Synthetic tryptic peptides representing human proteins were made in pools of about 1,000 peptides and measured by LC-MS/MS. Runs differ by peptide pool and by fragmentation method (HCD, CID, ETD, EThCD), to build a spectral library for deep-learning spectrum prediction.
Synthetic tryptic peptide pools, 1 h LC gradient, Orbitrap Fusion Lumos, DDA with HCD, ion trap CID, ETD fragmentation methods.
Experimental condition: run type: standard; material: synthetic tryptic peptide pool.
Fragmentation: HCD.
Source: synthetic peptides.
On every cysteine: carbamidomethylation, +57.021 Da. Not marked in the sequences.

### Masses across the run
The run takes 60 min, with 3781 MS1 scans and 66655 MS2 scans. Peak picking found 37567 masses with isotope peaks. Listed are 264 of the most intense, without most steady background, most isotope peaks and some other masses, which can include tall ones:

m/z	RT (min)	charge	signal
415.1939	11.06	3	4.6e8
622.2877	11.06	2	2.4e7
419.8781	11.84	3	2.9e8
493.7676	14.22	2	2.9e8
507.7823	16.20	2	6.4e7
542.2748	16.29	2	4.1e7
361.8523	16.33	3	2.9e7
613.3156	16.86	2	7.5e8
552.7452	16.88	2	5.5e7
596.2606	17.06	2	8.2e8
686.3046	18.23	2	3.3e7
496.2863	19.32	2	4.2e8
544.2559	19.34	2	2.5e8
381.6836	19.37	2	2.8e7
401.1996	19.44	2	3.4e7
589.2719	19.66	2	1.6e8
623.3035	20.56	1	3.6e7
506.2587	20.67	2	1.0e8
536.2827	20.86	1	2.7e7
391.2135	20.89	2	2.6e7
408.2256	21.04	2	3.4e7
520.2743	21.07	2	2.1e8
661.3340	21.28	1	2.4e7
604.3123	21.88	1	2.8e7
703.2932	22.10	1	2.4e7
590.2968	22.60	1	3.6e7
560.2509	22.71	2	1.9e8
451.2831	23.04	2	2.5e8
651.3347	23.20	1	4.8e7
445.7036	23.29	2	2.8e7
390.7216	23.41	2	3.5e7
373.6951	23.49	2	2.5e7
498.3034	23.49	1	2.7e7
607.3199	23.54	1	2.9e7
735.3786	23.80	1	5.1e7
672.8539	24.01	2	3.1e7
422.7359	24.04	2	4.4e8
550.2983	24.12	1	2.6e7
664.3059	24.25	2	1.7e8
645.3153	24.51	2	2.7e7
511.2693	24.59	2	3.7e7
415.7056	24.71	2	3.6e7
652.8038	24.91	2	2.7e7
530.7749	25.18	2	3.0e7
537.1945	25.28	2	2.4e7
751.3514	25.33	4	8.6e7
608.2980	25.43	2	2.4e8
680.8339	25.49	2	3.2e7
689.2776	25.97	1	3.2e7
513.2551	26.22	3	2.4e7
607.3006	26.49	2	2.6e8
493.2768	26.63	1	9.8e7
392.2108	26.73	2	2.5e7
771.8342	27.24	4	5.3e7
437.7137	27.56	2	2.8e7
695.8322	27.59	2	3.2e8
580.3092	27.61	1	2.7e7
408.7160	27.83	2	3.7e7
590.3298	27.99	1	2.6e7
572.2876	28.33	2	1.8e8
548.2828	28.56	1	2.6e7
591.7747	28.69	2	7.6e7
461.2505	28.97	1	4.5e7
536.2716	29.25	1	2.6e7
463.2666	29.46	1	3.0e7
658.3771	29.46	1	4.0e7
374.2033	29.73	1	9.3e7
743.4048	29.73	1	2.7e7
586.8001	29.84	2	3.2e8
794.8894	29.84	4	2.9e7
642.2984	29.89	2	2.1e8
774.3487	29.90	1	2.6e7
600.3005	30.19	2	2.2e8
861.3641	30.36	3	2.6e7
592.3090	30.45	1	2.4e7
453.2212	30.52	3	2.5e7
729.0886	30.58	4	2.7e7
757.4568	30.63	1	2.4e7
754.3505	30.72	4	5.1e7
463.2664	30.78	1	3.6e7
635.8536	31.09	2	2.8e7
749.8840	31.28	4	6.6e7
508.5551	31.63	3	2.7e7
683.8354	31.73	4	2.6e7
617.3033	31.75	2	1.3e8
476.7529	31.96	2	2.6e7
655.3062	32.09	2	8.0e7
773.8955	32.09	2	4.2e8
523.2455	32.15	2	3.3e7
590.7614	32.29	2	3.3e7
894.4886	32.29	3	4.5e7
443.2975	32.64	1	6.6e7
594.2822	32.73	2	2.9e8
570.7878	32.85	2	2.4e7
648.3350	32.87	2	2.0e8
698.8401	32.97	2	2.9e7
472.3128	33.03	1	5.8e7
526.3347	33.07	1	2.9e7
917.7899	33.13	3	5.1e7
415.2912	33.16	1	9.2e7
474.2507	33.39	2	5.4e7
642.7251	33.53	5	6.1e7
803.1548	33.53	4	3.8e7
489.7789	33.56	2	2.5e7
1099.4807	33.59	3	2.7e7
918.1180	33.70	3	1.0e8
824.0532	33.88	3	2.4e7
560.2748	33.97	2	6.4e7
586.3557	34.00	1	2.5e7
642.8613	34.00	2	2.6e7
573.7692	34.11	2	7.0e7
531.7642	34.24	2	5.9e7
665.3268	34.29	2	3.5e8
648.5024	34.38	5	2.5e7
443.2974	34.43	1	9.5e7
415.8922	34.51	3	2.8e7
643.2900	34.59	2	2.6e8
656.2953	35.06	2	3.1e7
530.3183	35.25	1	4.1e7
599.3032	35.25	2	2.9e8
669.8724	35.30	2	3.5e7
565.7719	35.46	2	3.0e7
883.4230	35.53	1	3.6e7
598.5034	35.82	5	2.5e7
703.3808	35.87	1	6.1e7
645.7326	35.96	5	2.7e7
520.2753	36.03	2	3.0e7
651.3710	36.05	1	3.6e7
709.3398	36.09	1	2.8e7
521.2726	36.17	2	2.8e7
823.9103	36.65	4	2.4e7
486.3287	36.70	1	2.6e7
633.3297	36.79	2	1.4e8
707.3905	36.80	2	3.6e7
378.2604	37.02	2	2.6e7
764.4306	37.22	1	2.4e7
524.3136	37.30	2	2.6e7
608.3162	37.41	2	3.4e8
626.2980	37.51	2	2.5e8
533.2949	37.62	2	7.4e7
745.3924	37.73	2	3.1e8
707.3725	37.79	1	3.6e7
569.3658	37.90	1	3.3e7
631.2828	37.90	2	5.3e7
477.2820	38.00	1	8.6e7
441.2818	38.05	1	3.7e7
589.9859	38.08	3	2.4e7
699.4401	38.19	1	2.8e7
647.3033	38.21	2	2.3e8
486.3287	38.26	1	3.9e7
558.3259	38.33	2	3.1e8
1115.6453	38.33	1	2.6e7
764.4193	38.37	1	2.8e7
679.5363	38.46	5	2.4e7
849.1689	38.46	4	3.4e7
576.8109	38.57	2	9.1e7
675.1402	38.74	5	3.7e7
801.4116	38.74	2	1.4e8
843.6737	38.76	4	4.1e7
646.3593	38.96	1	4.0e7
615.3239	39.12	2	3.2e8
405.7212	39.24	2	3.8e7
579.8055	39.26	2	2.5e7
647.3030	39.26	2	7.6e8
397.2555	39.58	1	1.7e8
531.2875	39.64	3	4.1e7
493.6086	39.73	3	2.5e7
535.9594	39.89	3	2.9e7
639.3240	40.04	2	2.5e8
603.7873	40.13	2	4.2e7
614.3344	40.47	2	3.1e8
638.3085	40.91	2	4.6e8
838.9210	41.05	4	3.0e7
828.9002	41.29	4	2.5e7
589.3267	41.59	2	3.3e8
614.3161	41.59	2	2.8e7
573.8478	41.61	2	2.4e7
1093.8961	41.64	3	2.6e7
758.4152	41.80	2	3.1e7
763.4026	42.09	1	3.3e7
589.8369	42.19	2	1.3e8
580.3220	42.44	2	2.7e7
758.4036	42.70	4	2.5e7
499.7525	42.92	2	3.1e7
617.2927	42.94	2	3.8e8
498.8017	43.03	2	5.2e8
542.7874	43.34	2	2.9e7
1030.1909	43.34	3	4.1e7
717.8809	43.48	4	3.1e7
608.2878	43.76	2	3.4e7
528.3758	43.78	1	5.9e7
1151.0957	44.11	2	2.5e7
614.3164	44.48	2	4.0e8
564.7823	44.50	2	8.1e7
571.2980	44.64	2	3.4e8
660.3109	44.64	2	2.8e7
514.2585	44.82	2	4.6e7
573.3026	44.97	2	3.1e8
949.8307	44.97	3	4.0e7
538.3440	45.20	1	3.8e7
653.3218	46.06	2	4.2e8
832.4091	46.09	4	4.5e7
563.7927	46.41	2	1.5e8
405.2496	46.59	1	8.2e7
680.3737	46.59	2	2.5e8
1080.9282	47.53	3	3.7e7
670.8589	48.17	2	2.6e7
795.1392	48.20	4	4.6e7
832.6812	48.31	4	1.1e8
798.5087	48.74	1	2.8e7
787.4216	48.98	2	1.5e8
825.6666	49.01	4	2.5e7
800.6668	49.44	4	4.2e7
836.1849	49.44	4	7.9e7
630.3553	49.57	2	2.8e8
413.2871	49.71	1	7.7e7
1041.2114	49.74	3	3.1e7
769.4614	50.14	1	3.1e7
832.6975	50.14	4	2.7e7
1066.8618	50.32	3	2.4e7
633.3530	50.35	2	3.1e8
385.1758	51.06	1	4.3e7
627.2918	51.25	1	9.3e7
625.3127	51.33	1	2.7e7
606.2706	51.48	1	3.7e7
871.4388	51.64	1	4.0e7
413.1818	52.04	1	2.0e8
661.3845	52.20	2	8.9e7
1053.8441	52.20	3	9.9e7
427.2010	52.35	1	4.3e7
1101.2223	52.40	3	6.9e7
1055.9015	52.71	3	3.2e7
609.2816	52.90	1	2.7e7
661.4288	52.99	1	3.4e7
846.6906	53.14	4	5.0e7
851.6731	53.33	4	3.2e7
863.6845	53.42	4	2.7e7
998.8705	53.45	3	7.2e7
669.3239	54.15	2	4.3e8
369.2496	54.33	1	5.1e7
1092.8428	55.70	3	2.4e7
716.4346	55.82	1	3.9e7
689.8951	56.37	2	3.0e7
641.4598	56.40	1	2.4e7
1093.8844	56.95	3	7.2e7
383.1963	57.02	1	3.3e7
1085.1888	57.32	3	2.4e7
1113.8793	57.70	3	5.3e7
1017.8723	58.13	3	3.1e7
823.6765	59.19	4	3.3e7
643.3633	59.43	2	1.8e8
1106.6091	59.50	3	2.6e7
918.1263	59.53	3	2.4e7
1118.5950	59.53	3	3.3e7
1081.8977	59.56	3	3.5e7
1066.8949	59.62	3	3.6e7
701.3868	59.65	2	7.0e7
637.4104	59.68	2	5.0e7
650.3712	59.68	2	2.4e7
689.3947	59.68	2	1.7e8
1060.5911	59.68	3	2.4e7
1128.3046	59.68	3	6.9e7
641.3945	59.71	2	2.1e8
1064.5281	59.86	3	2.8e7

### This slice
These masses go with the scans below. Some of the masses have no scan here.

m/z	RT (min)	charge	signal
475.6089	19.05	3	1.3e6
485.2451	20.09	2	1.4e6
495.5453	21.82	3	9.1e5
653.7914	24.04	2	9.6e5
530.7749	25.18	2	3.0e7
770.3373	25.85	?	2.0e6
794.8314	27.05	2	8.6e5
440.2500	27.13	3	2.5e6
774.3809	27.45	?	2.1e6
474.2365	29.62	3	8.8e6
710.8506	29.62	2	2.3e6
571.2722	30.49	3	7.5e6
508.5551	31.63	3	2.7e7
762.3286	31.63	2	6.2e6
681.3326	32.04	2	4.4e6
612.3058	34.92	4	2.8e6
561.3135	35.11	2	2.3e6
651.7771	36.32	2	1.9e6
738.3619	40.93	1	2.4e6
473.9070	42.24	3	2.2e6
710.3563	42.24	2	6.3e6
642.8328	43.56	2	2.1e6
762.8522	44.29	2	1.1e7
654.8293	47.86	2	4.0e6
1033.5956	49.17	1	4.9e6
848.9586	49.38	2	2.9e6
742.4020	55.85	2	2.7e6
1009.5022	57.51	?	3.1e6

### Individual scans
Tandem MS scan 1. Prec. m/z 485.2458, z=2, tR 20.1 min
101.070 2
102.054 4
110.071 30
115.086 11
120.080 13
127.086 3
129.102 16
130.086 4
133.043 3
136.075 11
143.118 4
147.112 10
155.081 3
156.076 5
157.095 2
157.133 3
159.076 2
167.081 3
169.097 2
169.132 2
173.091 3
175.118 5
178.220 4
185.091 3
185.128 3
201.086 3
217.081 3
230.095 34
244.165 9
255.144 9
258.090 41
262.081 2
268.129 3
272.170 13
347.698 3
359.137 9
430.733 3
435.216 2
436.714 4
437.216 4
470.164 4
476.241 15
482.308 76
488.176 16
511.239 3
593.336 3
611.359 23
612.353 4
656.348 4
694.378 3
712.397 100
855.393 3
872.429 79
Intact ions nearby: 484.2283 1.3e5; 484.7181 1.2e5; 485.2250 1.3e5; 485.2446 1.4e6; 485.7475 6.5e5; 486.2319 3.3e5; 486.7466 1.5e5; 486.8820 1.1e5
Putative peptide: PCTEPLPR
Assignment confidence: 0.99
Peak labels:
102.054  immonium E
133.043  immonium C(cam)
175.118  y1
230.095  a2
255.144  y2-NH3
258.090  b2
262.081  CT internal
272.170  y2
347.698  y6-H2O++
359.137  b3
436.714  y7++
470.164  b4-H2O
476.241  precursor-H2O++
482.308  y4
488.176  b4
593.336  y5-H2O
694.378  y6-H2O
712.397  y6
855.393  y7-NH3
872.429  y7

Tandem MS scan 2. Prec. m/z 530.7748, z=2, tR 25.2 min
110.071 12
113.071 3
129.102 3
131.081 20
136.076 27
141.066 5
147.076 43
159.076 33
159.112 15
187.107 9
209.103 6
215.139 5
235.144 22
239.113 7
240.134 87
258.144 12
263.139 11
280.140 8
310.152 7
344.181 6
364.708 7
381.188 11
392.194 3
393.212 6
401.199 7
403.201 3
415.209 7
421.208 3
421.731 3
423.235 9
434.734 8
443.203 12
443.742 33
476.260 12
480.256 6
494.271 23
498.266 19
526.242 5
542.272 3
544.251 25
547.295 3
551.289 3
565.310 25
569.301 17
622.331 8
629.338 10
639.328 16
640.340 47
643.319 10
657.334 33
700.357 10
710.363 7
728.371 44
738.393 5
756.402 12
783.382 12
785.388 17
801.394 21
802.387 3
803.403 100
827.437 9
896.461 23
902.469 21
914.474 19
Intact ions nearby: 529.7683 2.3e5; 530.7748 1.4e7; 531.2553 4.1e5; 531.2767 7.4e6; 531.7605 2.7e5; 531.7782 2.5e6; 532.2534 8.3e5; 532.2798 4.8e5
Putative peptide: ASVYAAHTLAG
Assignment confidence: 0.99
Peak labels:
110.071  immonium H
131.081  a2
136.076  immonium Y
141.066  b2-H2O
147.076  y2
159.076  b2
159.112  SV-CO internal
187.107  SV internal
209.103  AH internal
215.139  TL internal
235.144  VY-CO internal
239.113  HT internal
240.134  b3-H2O
258.144  b3
263.139  VY internal
280.140  AAH internal
310.152  AHT internal
381.188  AAHT internal
392.194  b8-H2O++
393.212  a4
401.199  b8++
403.201  b4-H2O
421.208  b4
423.235  AHTL internal
443.203  YAAH internal
480.256  y5-H2O
498.266  y5
551.289  y6-H2O
569.301  y6
622.331  y7-H2O
640.340  y7
783.382  b8-H2O
785.388  y8-H2O
801.394  b8
802.387  b8 13C
803.403  y8
896.461  b9-H2O
902.469  y9
914.474  b9

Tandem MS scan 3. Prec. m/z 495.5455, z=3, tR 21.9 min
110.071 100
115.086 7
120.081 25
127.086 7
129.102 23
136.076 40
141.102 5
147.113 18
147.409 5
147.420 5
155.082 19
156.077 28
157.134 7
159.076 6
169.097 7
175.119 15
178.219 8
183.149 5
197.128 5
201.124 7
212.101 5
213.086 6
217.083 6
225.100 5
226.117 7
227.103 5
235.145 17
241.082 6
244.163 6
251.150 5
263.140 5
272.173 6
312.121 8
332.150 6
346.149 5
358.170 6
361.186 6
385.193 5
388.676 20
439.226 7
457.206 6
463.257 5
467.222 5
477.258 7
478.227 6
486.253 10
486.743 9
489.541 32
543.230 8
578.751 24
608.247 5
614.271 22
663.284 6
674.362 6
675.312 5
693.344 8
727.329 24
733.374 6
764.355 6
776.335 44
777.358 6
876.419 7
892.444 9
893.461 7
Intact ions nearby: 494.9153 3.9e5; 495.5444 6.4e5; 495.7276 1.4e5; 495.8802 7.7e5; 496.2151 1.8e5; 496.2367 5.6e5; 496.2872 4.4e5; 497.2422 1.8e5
Putative peptide: QEAADGHPAMSSHF
Assignment confidence: 0.90
Peak labels:
110.071  immonium H
120.081  immonium F
141.102  PA-CO internal
169.097  PA internal
225.100  SH internal
241.082  b2-NH3
312.121  b3-NH3
346.149  b7-H2O++
388.676  y7++
457.206  y8++
489.541  precursor-H2O+++
543.230  y10++
578.751  y11++
608.247  y5
614.271  y12++
776.335  y7

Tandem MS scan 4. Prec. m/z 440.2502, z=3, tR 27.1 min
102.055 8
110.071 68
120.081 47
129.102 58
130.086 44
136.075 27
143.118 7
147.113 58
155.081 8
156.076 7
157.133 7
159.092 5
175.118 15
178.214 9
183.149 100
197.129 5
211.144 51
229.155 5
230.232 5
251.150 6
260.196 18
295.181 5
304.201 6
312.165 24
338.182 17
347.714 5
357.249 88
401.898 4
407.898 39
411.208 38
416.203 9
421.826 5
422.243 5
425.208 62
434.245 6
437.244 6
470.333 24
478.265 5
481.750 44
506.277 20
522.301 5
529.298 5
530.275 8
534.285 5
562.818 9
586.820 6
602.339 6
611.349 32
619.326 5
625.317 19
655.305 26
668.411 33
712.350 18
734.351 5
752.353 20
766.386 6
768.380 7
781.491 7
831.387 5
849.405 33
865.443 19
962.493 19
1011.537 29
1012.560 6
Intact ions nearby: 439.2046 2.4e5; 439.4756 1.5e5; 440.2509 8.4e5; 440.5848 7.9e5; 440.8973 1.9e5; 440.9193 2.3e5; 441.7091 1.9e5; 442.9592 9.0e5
Putative peptide: PPLSTESHIPLK
Assignment confidence: 0.99
Peak labels:
102.055  immonium E
110.071  immonium H
129.102  y1-H2O
130.086  y1-NH3
147.113  y1
183.149  PL-CO internal
211.144  PL internal
251.150  HI internal
260.196  y2
304.201  y5++
338.182  SHI internal
347.714  y6++
357.249  y3
407.898  y11+++
416.203  b8-H2O++
425.208  b8++
434.245  precursor-H2O+++
470.333  y4
478.265  b5-H2O
481.750  b9++
506.277  y9++
530.275  b10++
562.818  y10++
586.820  b11++
602.339  y11-H2O++
611.349  y11++
625.317  b6
712.350  b7
849.405  b8
962.493  b9
1011.537  y9

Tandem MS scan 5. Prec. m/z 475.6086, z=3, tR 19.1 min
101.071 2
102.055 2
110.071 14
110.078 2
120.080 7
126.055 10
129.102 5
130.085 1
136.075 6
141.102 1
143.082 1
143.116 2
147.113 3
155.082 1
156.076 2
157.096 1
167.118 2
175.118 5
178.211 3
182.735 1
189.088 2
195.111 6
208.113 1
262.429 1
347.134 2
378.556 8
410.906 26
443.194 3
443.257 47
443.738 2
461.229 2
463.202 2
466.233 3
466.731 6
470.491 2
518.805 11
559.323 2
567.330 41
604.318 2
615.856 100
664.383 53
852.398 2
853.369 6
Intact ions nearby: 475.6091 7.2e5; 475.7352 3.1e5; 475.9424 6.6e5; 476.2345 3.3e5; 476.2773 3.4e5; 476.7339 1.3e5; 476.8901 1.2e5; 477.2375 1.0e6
Putative peptide: PPPPPLRQAPQAR
Assignment confidence: 0.90
Peak labels:
101.071  immonium Q
167.118  a2
175.118  y1
195.111  b2
378.556  y10+++
410.906  y11+++
443.257  y12+++
518.805  y9++
567.330  y10++
615.856  y11++
664.383  y12++

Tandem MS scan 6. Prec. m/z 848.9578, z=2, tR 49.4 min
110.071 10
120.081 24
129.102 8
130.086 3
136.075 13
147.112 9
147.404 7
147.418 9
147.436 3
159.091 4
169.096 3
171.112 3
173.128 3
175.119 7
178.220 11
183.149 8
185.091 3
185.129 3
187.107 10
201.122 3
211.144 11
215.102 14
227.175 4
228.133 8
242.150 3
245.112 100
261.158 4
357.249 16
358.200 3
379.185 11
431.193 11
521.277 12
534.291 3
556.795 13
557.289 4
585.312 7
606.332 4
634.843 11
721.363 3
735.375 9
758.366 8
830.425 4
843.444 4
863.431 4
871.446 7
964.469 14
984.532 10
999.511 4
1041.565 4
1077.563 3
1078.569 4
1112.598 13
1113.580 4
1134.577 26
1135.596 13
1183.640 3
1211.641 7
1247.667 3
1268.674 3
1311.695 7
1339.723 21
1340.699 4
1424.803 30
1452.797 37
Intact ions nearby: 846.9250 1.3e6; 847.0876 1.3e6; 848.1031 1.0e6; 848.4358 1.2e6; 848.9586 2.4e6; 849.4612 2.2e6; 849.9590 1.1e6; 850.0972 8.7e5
Putative peptide: ADRMVGQILGAVGALPE
Assignment confidence: 0.99
Peak labels:
171.112  LG internal
183.149  LP-CO internal
185.129  AL internal
211.144  LP internal
227.175  IL internal
228.133  GAV internal
242.150  QI internal
245.112  y2
358.200  y3
521.277  b10++
556.795  b11++
557.289  b11++ 13C
585.312  y6
606.332  b12++
634.843  b13++
758.366  b7
843.444  a8
871.446  b8
984.532  b9
1041.565  b10
1112.598  b11
1211.641  b12
1268.674  b13
1339.723  b14
1424.803  a15
1452.797  b15

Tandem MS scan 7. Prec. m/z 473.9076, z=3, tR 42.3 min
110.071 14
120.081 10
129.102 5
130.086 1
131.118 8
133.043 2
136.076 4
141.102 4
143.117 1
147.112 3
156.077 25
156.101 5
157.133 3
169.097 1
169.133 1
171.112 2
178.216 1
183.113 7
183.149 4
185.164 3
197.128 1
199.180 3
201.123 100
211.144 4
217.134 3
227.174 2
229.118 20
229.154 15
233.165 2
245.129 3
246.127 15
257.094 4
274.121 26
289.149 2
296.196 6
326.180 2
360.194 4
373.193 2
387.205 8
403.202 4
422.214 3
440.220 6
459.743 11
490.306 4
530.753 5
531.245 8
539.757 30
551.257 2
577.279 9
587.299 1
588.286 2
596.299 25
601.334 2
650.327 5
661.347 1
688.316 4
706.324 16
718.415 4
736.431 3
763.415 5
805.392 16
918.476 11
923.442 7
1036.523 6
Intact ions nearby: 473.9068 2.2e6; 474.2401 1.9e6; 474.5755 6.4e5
Putative peptide: DILCLVEHNGIH
Assignment confidence: 0.99
Peak labels:
110.071  immonium H
133.043  immonium C(cam)
143.117  GI-CO internal
156.077  y1
171.112  GI internal
199.180  IL-CO internal
201.123  a2
227.174  IL internal
229.118  b2
246.127  LC-CO internal
274.121  LC internal
289.149  y5++
326.180  y3
373.193  CLV internal
387.205  ILC internal
403.202  y7++
422.214  y4-H2O
440.220  y4
459.743  y8++
530.753  y9-H2O++
531.245  y9-NH3++
539.757  y9++
577.279  y5
587.299  y10-H2O++
596.299  y10++
688.316  y6-H2O
706.324  y6
805.392  y7
918.476  y8

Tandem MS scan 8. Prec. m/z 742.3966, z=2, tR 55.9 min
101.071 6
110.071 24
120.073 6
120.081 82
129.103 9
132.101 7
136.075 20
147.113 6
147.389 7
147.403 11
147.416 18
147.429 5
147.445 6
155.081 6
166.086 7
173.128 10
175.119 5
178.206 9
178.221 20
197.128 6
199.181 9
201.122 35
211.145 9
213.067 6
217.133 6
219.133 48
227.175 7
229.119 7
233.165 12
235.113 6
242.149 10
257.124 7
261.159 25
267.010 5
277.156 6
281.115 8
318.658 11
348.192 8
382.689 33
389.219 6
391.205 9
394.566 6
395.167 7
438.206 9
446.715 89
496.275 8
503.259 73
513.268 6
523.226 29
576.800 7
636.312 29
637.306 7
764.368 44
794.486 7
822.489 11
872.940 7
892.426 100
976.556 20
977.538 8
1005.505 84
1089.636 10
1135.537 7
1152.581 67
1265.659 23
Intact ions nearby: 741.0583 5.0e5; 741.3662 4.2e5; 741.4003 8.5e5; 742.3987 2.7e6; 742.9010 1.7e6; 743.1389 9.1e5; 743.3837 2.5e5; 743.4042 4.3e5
Putative peptide: HDAAQLQQLFLSL
Assignment confidence: 0.99
Peak labels:
101.071  immonium Q
110.071  immonium H
120.081  immonium F
132.101  y1
201.122  y2-H2O
219.133  y2
233.165  LF-CO internal
242.149  QL internal
257.124  QQ internal
261.159  LF internal
318.658  b6++
348.192  FLS internal
382.689  b7++
389.219  QLF internal
395.167  b4
438.206  b8-NH3++
446.715  b8++
503.259  b9++
523.226  b5
576.800  b10++
636.312  b6
637.306  b6 13C
764.368  b7
892.426  b8
1005.505  b9
1089.636  y9
1135.537  b10-NH3
1152.581  b10
1265.659  b11

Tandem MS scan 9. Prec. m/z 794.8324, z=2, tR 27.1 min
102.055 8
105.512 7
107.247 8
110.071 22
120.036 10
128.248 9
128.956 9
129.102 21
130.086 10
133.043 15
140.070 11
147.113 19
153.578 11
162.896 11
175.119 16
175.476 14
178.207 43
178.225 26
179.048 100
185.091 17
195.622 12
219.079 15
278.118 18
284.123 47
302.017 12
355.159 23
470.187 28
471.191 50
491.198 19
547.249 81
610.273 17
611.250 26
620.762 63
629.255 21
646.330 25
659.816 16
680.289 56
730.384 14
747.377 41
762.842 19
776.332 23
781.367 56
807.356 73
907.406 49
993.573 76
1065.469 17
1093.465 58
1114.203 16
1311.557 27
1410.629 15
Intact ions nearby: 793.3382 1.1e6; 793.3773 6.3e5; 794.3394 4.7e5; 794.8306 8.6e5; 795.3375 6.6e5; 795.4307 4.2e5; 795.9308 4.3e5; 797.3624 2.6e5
Putative peptide: RFGADVTCGEM[+15.9949]AVC
Assignment confidence: 0.99
Peak labels:
102.055  immonium E
133.043  immonium C(cam)
179.048  y1
278.118  y2
547.249  b5
620.762  b11++
646.330  b6
747.377  b7
762.842  precursor-CH4SO++
907.406  b8
1065.469  a10
1093.465  b10
1311.557  b12
1410.629  b13

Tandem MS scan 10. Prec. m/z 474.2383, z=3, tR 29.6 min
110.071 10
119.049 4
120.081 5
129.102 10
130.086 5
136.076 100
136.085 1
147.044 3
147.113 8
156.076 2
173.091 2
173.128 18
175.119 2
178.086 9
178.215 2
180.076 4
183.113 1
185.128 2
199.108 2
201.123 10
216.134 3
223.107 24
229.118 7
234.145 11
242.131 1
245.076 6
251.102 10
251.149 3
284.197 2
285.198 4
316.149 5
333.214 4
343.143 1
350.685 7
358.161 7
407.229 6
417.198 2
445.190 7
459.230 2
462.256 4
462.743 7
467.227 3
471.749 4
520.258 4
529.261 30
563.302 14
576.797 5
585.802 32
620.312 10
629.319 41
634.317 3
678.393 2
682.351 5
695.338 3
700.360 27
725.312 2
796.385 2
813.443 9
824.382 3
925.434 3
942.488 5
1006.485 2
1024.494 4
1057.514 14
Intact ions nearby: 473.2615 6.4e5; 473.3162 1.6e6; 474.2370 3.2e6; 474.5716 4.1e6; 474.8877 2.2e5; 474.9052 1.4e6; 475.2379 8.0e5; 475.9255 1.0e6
Putative peptide: YSLDEIHTEVSK
Assignment confidence: 0.99
Peak labels:
110.071  immonium H
129.102  y1-H2O
130.086  y1-NH3
136.076  immonium Y
147.113  y1
173.128  SL-CO internal
183.113  SL-H2O internal
201.123  SL internal
216.134  y2-H2O
223.107  a2
229.118  LD internal
234.145  y2
245.076  DE internal
251.102  b2
251.149  IH internal
316.149  SLD internal
333.214  y3
350.685  y6++
358.161  LDE internal
407.229  y7++
417.198  TEVS internal
445.190  SLDE internal
462.256  y4
462.743  y8-H2O++
467.227  HTEV internal
471.749  y8++
520.258  y9-H2O++
529.261  y9++
563.302  y5
576.797  y10-H2O++
585.802  y10++
620.312  y11-H2O++
629.319  y11++
682.351  y6-H2O
700.360  y6
813.443  y7
942.488  y8
1057.514  y9

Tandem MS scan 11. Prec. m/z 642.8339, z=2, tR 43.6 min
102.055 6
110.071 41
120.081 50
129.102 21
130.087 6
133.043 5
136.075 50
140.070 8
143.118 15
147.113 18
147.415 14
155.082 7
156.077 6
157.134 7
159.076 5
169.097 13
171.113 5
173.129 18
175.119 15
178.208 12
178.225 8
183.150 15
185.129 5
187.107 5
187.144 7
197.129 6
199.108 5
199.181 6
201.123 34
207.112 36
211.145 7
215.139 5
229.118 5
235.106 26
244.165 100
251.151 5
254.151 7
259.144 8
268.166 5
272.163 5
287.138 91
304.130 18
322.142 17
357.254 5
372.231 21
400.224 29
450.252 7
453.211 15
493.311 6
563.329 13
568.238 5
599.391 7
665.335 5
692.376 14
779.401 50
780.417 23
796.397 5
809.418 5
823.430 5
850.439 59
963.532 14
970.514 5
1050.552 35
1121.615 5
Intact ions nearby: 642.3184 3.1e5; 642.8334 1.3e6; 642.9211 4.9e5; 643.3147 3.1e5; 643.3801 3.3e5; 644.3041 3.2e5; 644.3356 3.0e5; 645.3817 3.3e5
Putative peptide: YASLASELFQR
Assignment confidence: 0.99
Peak labels:
102.055  immonium E
120.081  immonium F
136.075  immonium Y
175.119  y1
207.112  a2
235.106  b2
254.151  ASL-H2O internal
272.163  ASL internal
304.130  b3-H2O
322.142  b3
450.252  y3
563.329  y4
692.376  y5
779.401  y6
780.417  y6 13C
850.439  y7
963.532  y8
1050.552  y9
1121.615  y10

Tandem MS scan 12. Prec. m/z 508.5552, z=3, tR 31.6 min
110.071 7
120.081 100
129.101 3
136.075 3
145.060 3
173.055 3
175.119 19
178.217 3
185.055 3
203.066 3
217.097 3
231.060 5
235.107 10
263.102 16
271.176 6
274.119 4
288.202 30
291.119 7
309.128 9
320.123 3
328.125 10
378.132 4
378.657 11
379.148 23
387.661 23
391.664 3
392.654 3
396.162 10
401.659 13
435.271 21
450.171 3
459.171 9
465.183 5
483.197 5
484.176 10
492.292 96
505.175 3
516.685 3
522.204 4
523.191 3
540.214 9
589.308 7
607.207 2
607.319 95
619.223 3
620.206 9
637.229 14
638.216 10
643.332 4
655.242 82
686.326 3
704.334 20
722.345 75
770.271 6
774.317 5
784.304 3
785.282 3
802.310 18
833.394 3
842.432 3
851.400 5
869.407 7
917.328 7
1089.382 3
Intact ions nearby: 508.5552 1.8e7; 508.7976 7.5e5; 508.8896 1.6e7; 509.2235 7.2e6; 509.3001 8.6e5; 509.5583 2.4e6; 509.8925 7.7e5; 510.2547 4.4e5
Putative peptide: GNHSSGDFDDGFLR
Assignment confidence: 0.99
Peak labels:
110.071  immonium H
120.081  immonium F
145.060  SG internal
173.055  GD internal
175.119  y1
203.066  DD-CO internal
231.060  DD internal
235.107  DF-CO internal
263.102  DF internal
271.176  y2-NH3
288.202  y2
291.119  b3-H2O
309.128  b3
320.123  GDF internal
328.125  b7++
378.132  DFD internal
392.654  b8-H2O++
396.162  b4
401.659  b8++
435.271  y3
450.171  b9-H2O++
459.171  b9++
465.183  b5-H2O
483.197  b5
492.292  y4
516.685  b10++
522.204  b6-H2O
523.191  b6-NH3
540.214  b6
589.308  y5-H2O
607.319  y5
637.229  b7-H2O
638.216  b7-NH3
655.242  b7
704.334  y6-H2O
722.345  y6
774.317  a8
784.304  b8-H2O
785.282  b8-NH3
802.310  b8
851.400  y7-H2O
869.407  y7
917.328  b9
1089.382  b11

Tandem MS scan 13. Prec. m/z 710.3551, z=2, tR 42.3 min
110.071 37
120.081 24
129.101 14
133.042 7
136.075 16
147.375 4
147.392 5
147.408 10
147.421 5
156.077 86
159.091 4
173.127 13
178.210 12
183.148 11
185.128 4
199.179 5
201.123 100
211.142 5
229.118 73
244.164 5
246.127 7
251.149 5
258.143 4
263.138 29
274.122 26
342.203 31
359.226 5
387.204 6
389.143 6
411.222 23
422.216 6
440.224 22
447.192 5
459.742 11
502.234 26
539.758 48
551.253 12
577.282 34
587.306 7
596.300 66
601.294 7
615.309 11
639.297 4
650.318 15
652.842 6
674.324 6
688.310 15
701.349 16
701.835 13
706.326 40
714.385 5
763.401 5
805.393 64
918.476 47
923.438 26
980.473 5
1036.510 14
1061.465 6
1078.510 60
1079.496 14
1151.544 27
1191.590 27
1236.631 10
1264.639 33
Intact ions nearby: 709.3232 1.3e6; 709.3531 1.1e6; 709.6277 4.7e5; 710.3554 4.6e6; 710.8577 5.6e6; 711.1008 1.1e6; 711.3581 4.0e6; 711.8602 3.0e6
The same neutral mass as scan 7, in a different charge state and at about the same time. Shared peaks include that scan's y4, y5, y6, y7, y8, y8++, y9++ and y10++.
Putative peptide: DILCLVEHNGIH
Assignment confidence: 0.99
Peak labels:
110.071  immonium H
133.042  immonium C(cam)
156.077  y1
201.123  a2
229.118  b2
246.127  LC-CO internal
251.149  y2-H2O
274.122  LC internal
342.203  b3
387.204  ILC internal
422.216  y4-H2O
440.224  y4
459.742  y8++
502.234  b4
539.758  y9++
577.282  y5
596.300  y10++
615.309  b5
652.842  y11++
688.310  y6-H2O
701.349  precursor-H2O++
701.835  precursor-NH3++
706.326  y6
714.385  b6
805.393  y7
918.476  y8
1078.510  y9
1079.496  y9 13C
1151.544  b10
1191.590  y10
1236.631  a11
1264.639  b11

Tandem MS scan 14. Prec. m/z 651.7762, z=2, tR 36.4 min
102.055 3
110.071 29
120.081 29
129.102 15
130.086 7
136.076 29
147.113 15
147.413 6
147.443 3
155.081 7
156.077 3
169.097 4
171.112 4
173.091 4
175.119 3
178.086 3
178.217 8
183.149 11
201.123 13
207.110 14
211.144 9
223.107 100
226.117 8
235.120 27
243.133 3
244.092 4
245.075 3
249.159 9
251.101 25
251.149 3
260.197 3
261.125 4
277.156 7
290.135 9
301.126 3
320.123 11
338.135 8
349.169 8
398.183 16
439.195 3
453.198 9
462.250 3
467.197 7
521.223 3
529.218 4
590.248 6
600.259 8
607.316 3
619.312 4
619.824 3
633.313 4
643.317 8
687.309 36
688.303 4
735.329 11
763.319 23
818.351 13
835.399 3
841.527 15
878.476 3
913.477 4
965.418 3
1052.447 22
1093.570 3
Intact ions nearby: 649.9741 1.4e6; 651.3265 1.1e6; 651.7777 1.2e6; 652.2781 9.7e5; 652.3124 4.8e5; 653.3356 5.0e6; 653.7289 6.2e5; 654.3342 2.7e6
Putative peptide: SYSFMPHYPSS
Assignment confidence: 0.99
Peak labels:
110.071  immonium H
120.081  immonium F
136.076  immonium Y
223.107  a2
235.120  PH internal
251.101  b2
261.125  YP internal
290.135  y3
301.126  HY internal
320.123  b3-H2O
338.135  b3
398.183  PHY internal
453.198  y4
467.197  b4-H2O
529.218  YSFM internal
687.309  y6
688.303  y6 13C
818.351  y7
965.418  y8
1052.447  y9

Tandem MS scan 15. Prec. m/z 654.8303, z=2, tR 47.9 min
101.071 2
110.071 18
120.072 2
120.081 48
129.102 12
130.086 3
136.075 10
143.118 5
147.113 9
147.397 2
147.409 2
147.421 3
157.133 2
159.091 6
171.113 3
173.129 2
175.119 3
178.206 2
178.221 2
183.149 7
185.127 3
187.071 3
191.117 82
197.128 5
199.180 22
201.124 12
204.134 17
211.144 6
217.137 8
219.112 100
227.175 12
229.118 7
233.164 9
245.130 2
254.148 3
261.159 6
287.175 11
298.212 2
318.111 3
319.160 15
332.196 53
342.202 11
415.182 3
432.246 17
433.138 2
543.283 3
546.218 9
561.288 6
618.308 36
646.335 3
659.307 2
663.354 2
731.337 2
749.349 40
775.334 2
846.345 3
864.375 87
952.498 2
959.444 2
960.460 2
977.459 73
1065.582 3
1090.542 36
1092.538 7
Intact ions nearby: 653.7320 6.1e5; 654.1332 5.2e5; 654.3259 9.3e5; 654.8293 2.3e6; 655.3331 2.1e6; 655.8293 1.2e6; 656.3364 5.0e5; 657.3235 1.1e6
Putative peptide: AFLLDMGELDGK
Assignment confidence: 0.99
Peak labels:
120.081  immonium F
129.102  y1-H2O
130.086  y1-NH3
147.113  y1
187.071  GE internal
191.117  a2
199.180  LL-CO internal
201.124  LD-CO internal
204.134  y2
219.112  b2
227.175  LL internal
229.118  LD internal
233.164  FL-CO internal
261.159  FL internal
318.111  MGE internal
319.160  y3
332.196  b3
342.202  LLD internal
415.182  GELD internal
432.246  y4
433.138  DMGE internal
561.288  y5
618.308  y6
731.337  y7-H2O
749.349  y7
864.375  y8
959.444  y9-H2O
960.460  y9-H2O 13C
977.459  y9
1090.542  y10

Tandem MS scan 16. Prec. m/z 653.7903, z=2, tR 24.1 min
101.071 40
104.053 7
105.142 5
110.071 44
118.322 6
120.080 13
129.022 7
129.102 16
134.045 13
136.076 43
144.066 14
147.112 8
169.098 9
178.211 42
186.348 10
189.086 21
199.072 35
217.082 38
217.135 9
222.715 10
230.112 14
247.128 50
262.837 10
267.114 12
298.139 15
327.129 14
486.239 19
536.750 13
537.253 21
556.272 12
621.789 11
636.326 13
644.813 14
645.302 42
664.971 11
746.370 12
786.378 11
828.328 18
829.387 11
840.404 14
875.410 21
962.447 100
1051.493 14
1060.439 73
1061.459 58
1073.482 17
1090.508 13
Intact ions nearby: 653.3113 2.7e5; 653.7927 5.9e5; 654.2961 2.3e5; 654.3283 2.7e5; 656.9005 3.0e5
Putative peptide: DTQSEDRVELD
Assignment confidence: 0.99
Peak labels:
101.071  immonium Q
134.045  y1
189.086  a2
199.072  b2-H2O
217.082  b2
230.112  TQ internal
247.128  y2
327.129  b3-H2O
536.750  y9-H2O++
537.253  y9-NH3++
746.370  y6
875.410  y7
962.447  y8
1060.439  b9
1061.459  b9 13C
1073.482  y9-NH3
1090.508  y9

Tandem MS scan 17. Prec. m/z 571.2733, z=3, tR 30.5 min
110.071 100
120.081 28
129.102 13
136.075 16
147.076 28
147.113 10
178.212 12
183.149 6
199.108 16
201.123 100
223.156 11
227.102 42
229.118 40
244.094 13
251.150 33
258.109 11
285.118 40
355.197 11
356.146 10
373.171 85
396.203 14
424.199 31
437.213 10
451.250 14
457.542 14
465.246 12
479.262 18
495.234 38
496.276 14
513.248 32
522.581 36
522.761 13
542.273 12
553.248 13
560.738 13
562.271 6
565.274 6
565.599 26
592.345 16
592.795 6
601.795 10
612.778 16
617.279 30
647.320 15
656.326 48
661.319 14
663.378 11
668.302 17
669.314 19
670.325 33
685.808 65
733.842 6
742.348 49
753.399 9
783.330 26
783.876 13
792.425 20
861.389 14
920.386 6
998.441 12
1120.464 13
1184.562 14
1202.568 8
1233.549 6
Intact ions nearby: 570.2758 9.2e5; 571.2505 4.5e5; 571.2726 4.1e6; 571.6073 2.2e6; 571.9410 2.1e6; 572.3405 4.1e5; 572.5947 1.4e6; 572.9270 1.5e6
Putative peptide: DILHLAEHDGTHPEQ
Assignment confidence: 0.99
Peak labels:
110.071  immonium H
147.076  y1
199.108  PE-CO internal
201.123  a2
223.156  LH-CO internal
227.102  PE internal
229.118  b2
251.150  LH internal
258.109  y2-H2O
356.146  y3-NH3
373.171  y3
457.542  y12+++
465.246  b8++
479.262  b4
495.234  y13+++
522.761  b9++
542.273  b10-H2O++
560.738  y10++
565.274  precursor-H2O+++
565.599  precursor-NH3+++
592.345  b5
592.795  b11-H2O++
601.795  b11++
617.279  y11++
661.319  b12-H2O++
663.378  b6
668.302  y6
670.325  b12++
685.808  y12++
733.842  y13-NH3++
742.348  y13++
783.330  y7
792.425  b7
920.386  y8
1120.464  y10
1184.562  b11-H2O
1202.568  b11
1233.549  y11

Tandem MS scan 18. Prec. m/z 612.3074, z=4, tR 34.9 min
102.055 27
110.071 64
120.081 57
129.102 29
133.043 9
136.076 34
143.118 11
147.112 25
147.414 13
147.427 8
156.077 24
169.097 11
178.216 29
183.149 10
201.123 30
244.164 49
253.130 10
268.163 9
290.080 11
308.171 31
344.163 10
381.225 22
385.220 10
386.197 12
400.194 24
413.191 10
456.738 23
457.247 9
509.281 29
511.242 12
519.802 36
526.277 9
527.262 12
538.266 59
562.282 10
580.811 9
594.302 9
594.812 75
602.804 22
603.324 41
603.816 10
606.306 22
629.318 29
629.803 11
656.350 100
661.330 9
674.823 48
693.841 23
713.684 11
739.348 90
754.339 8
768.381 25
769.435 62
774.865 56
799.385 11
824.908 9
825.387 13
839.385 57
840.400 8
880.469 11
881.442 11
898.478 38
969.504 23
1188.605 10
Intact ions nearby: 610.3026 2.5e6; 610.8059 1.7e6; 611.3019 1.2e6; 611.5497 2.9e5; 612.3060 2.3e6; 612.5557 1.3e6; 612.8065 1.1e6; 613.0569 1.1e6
Putative peptide: GIHPEQHIYICEAELFQHPK
Assignment confidence: 0.99
Peak labels:
102.055  immonium E
110.071  immonium H
120.081  immonium F
129.102  y1-H2O
133.043  immonium C(cam)
136.076  immonium Y
143.118  a2
147.112  y1
244.164  y2
290.080  CE internal
308.171  b3
381.225  y3
385.220  y6++
400.194  b7++
413.191  FQH internal
456.738  b8++
457.247  b8++ 13C
509.281  y4
526.277  LFQH internal
538.266  b9++
594.812  b10++
629.803  y10++
656.350  y5
674.823  b11++
713.684  y17+++
739.348  b12++
769.435  y6
774.865  b13++
799.385  b7
839.385  b14++
880.469  y7-H2O
881.442  y7-NH3
898.478  y7
969.504  y8
1188.605  b10

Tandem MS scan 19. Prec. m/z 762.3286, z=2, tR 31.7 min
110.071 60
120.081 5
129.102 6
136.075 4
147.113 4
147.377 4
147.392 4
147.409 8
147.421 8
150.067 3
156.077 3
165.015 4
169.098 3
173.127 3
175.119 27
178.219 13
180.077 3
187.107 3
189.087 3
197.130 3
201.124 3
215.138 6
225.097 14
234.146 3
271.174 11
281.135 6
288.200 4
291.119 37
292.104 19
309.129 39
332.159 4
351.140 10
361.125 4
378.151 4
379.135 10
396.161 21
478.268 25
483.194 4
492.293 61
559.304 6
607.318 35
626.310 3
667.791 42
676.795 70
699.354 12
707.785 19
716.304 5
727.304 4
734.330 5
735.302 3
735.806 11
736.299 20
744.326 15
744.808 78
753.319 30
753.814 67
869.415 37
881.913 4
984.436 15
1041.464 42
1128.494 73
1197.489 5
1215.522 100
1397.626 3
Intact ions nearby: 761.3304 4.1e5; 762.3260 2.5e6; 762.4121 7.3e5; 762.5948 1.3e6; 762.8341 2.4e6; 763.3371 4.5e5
The same neutral mass as scan 12, in a different charge state and at about the same time. The peaks in common include that scan's b3, b4, b5, y1, y2, y4, y5 and y7.
Putative peptide: GNHSSGDFDDGFLR
Assignment confidence: 0.99
Peak labels:
110.071  immonium H
120.081  immonium F
175.119  y1
225.097  HS internal
271.174  y2-NH3
281.135  a3
288.200  y2
291.119  b3-H2O
292.104  b3-NH3
309.129  b3
378.151  b4-H2O
379.135  b4-NH3
396.161  b4
483.194  b5
492.293  y4
607.318  y5
667.791  y12-H2O++
676.795  y12++
753.319  precursor-H2O++
753.814  precursor-NH3++
869.415  y7
984.436  y8
1041.464  y9
1128.494  y10
1215.522  y11

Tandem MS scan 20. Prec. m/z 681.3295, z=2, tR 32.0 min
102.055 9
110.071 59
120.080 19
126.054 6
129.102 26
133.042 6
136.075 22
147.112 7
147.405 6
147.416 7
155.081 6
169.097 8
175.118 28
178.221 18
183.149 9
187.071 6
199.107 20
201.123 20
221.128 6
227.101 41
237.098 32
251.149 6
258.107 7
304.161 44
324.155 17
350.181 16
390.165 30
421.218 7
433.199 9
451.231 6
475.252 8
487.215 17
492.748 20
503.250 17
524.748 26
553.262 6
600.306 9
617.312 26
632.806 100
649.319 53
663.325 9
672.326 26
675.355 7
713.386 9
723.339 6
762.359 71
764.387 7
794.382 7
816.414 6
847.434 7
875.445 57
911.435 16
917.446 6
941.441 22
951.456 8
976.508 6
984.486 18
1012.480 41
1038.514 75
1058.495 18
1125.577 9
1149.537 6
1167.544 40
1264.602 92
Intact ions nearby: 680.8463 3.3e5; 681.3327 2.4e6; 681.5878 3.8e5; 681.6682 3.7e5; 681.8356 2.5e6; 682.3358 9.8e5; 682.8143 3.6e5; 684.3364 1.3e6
Putative peptide: PPEYLLSEEER
Assignment confidence: 0.90
Peak labels:
102.055  immonium E
136.075  immonium Y
175.118  y1
199.107  PE-CO internal
201.123  LS internal
227.101  PE internal
304.161  y2
324.155  b3
390.165  PEY internal
433.199  y3
487.215  b4
503.250  PEYL internal
600.306  b5
632.806  y10++
672.326  precursor-H2O++
713.386  b6
762.359  y6
875.445  y7
911.435  b8-H2O
1038.514  y8
1058.495  b9
1149.537  y9-H2O
1167.544  y9
1264.602  y10

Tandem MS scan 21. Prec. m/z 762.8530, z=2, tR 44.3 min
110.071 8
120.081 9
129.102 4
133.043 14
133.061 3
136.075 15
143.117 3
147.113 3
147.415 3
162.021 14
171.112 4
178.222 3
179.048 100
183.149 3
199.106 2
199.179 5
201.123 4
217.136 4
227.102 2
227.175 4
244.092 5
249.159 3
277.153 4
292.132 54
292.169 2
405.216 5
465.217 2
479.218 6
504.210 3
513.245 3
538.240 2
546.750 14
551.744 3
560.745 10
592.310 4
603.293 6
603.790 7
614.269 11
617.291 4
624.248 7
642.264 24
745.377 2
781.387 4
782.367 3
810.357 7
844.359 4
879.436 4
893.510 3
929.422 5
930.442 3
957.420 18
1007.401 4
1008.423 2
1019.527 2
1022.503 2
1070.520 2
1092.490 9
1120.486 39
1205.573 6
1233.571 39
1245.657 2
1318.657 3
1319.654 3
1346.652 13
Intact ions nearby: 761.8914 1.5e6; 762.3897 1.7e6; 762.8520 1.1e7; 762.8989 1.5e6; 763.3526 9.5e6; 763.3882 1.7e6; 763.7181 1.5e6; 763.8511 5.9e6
Putative peptide: LGSCSHPAFYLLC
Assignment confidence: 0.99
Peak labels:
110.071  immonium H
120.081  immonium F
133.043  immonium C(cam)
136.075  immonium Y
143.117  a2
171.112  b2
179.048  y1
199.179  LL-CO internal
227.175  LL internal
249.159  YL-CO internal
277.153  YL internal
292.132  y2
405.216  y3
479.218  b9++
551.744  b10-H2O++
560.745  b10++
592.310  PAFYL internal
614.269  a6
617.291  b11++
642.264  b6
782.367  a8
810.357  b8
929.422  a9
957.420  b9
1092.490  a10
1120.486  b10
1205.573  a11
1233.571  b11
1318.657  a12
1319.654  a12 13C
1346.652  b12

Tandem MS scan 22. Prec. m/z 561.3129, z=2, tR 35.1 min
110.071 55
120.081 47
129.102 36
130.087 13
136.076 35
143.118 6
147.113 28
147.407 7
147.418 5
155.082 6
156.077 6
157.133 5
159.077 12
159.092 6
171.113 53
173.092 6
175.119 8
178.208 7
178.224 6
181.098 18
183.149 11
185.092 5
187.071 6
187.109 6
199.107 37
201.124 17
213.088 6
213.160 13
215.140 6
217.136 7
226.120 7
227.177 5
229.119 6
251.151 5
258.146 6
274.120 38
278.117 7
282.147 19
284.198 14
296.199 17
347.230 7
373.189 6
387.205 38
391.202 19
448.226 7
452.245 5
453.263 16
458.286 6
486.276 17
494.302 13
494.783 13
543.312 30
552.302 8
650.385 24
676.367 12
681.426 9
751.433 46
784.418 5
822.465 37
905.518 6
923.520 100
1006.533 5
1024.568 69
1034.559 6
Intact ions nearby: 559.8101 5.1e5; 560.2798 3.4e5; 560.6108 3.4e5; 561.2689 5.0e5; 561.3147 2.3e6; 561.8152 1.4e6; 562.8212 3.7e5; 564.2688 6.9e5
Putative peptide: PTTATGVFSLK
Assignment confidence: 0.99
Peak labels:
120.081  immonium F
129.102  y1-H2O
130.087  y1-NH3
147.113  y1
155.082  TA-H2O internal
159.077  TG internal
171.113  a2
173.092  TA internal
181.098  b2-H2O
199.107  b2
201.124  SL internal
258.146  TGV internal
282.147  b3-H2O
347.230  y3
391.202  GVFS internal
453.263  y9-H2O++
494.302  y4
552.302  precursor-H2O++
650.385  y6
751.433  y7
822.465  y8
905.518  y9-H2O
923.520  y9
1024.568  y10

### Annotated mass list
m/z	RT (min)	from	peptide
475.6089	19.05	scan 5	PPPPPLRQAPQAR
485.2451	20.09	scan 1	PCTEPLPR
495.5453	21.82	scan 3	QEAADGHPAMSSHF
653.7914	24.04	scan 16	DTQSEDRVELD
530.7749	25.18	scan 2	ASVYAAHTLAG
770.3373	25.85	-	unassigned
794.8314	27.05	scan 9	RFGADVTCGEM[+15.9949]AVC
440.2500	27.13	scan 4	PPLSTESHIPLK
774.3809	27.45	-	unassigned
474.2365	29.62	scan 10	YSLDEIHTEVSK
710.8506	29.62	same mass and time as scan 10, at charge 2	YSLDEIHTEVSK
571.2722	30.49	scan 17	DILHLAEHDGTHPEQ
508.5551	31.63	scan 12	GNHSSGDFDDGFLR
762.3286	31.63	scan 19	GNHSSGDFDDGFLR
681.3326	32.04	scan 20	PPEYLLSEEER
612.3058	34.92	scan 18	GIHPEQHIYICEAELFQHPK
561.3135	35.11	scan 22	PTTATGVFSLK
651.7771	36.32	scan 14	SYSFMPHYPSS
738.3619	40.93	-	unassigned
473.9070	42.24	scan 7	DILCLVEHNGIH
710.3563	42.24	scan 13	DILCLVEHNGIH
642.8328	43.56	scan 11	YASLASELFQR
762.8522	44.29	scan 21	LGSCSHPAFYLLC
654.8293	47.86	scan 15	AFLLDMGELDGK
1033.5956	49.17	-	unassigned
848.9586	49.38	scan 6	ADRMVGQILGAVGALPE
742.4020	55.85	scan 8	HDAAQLQQLFLSL
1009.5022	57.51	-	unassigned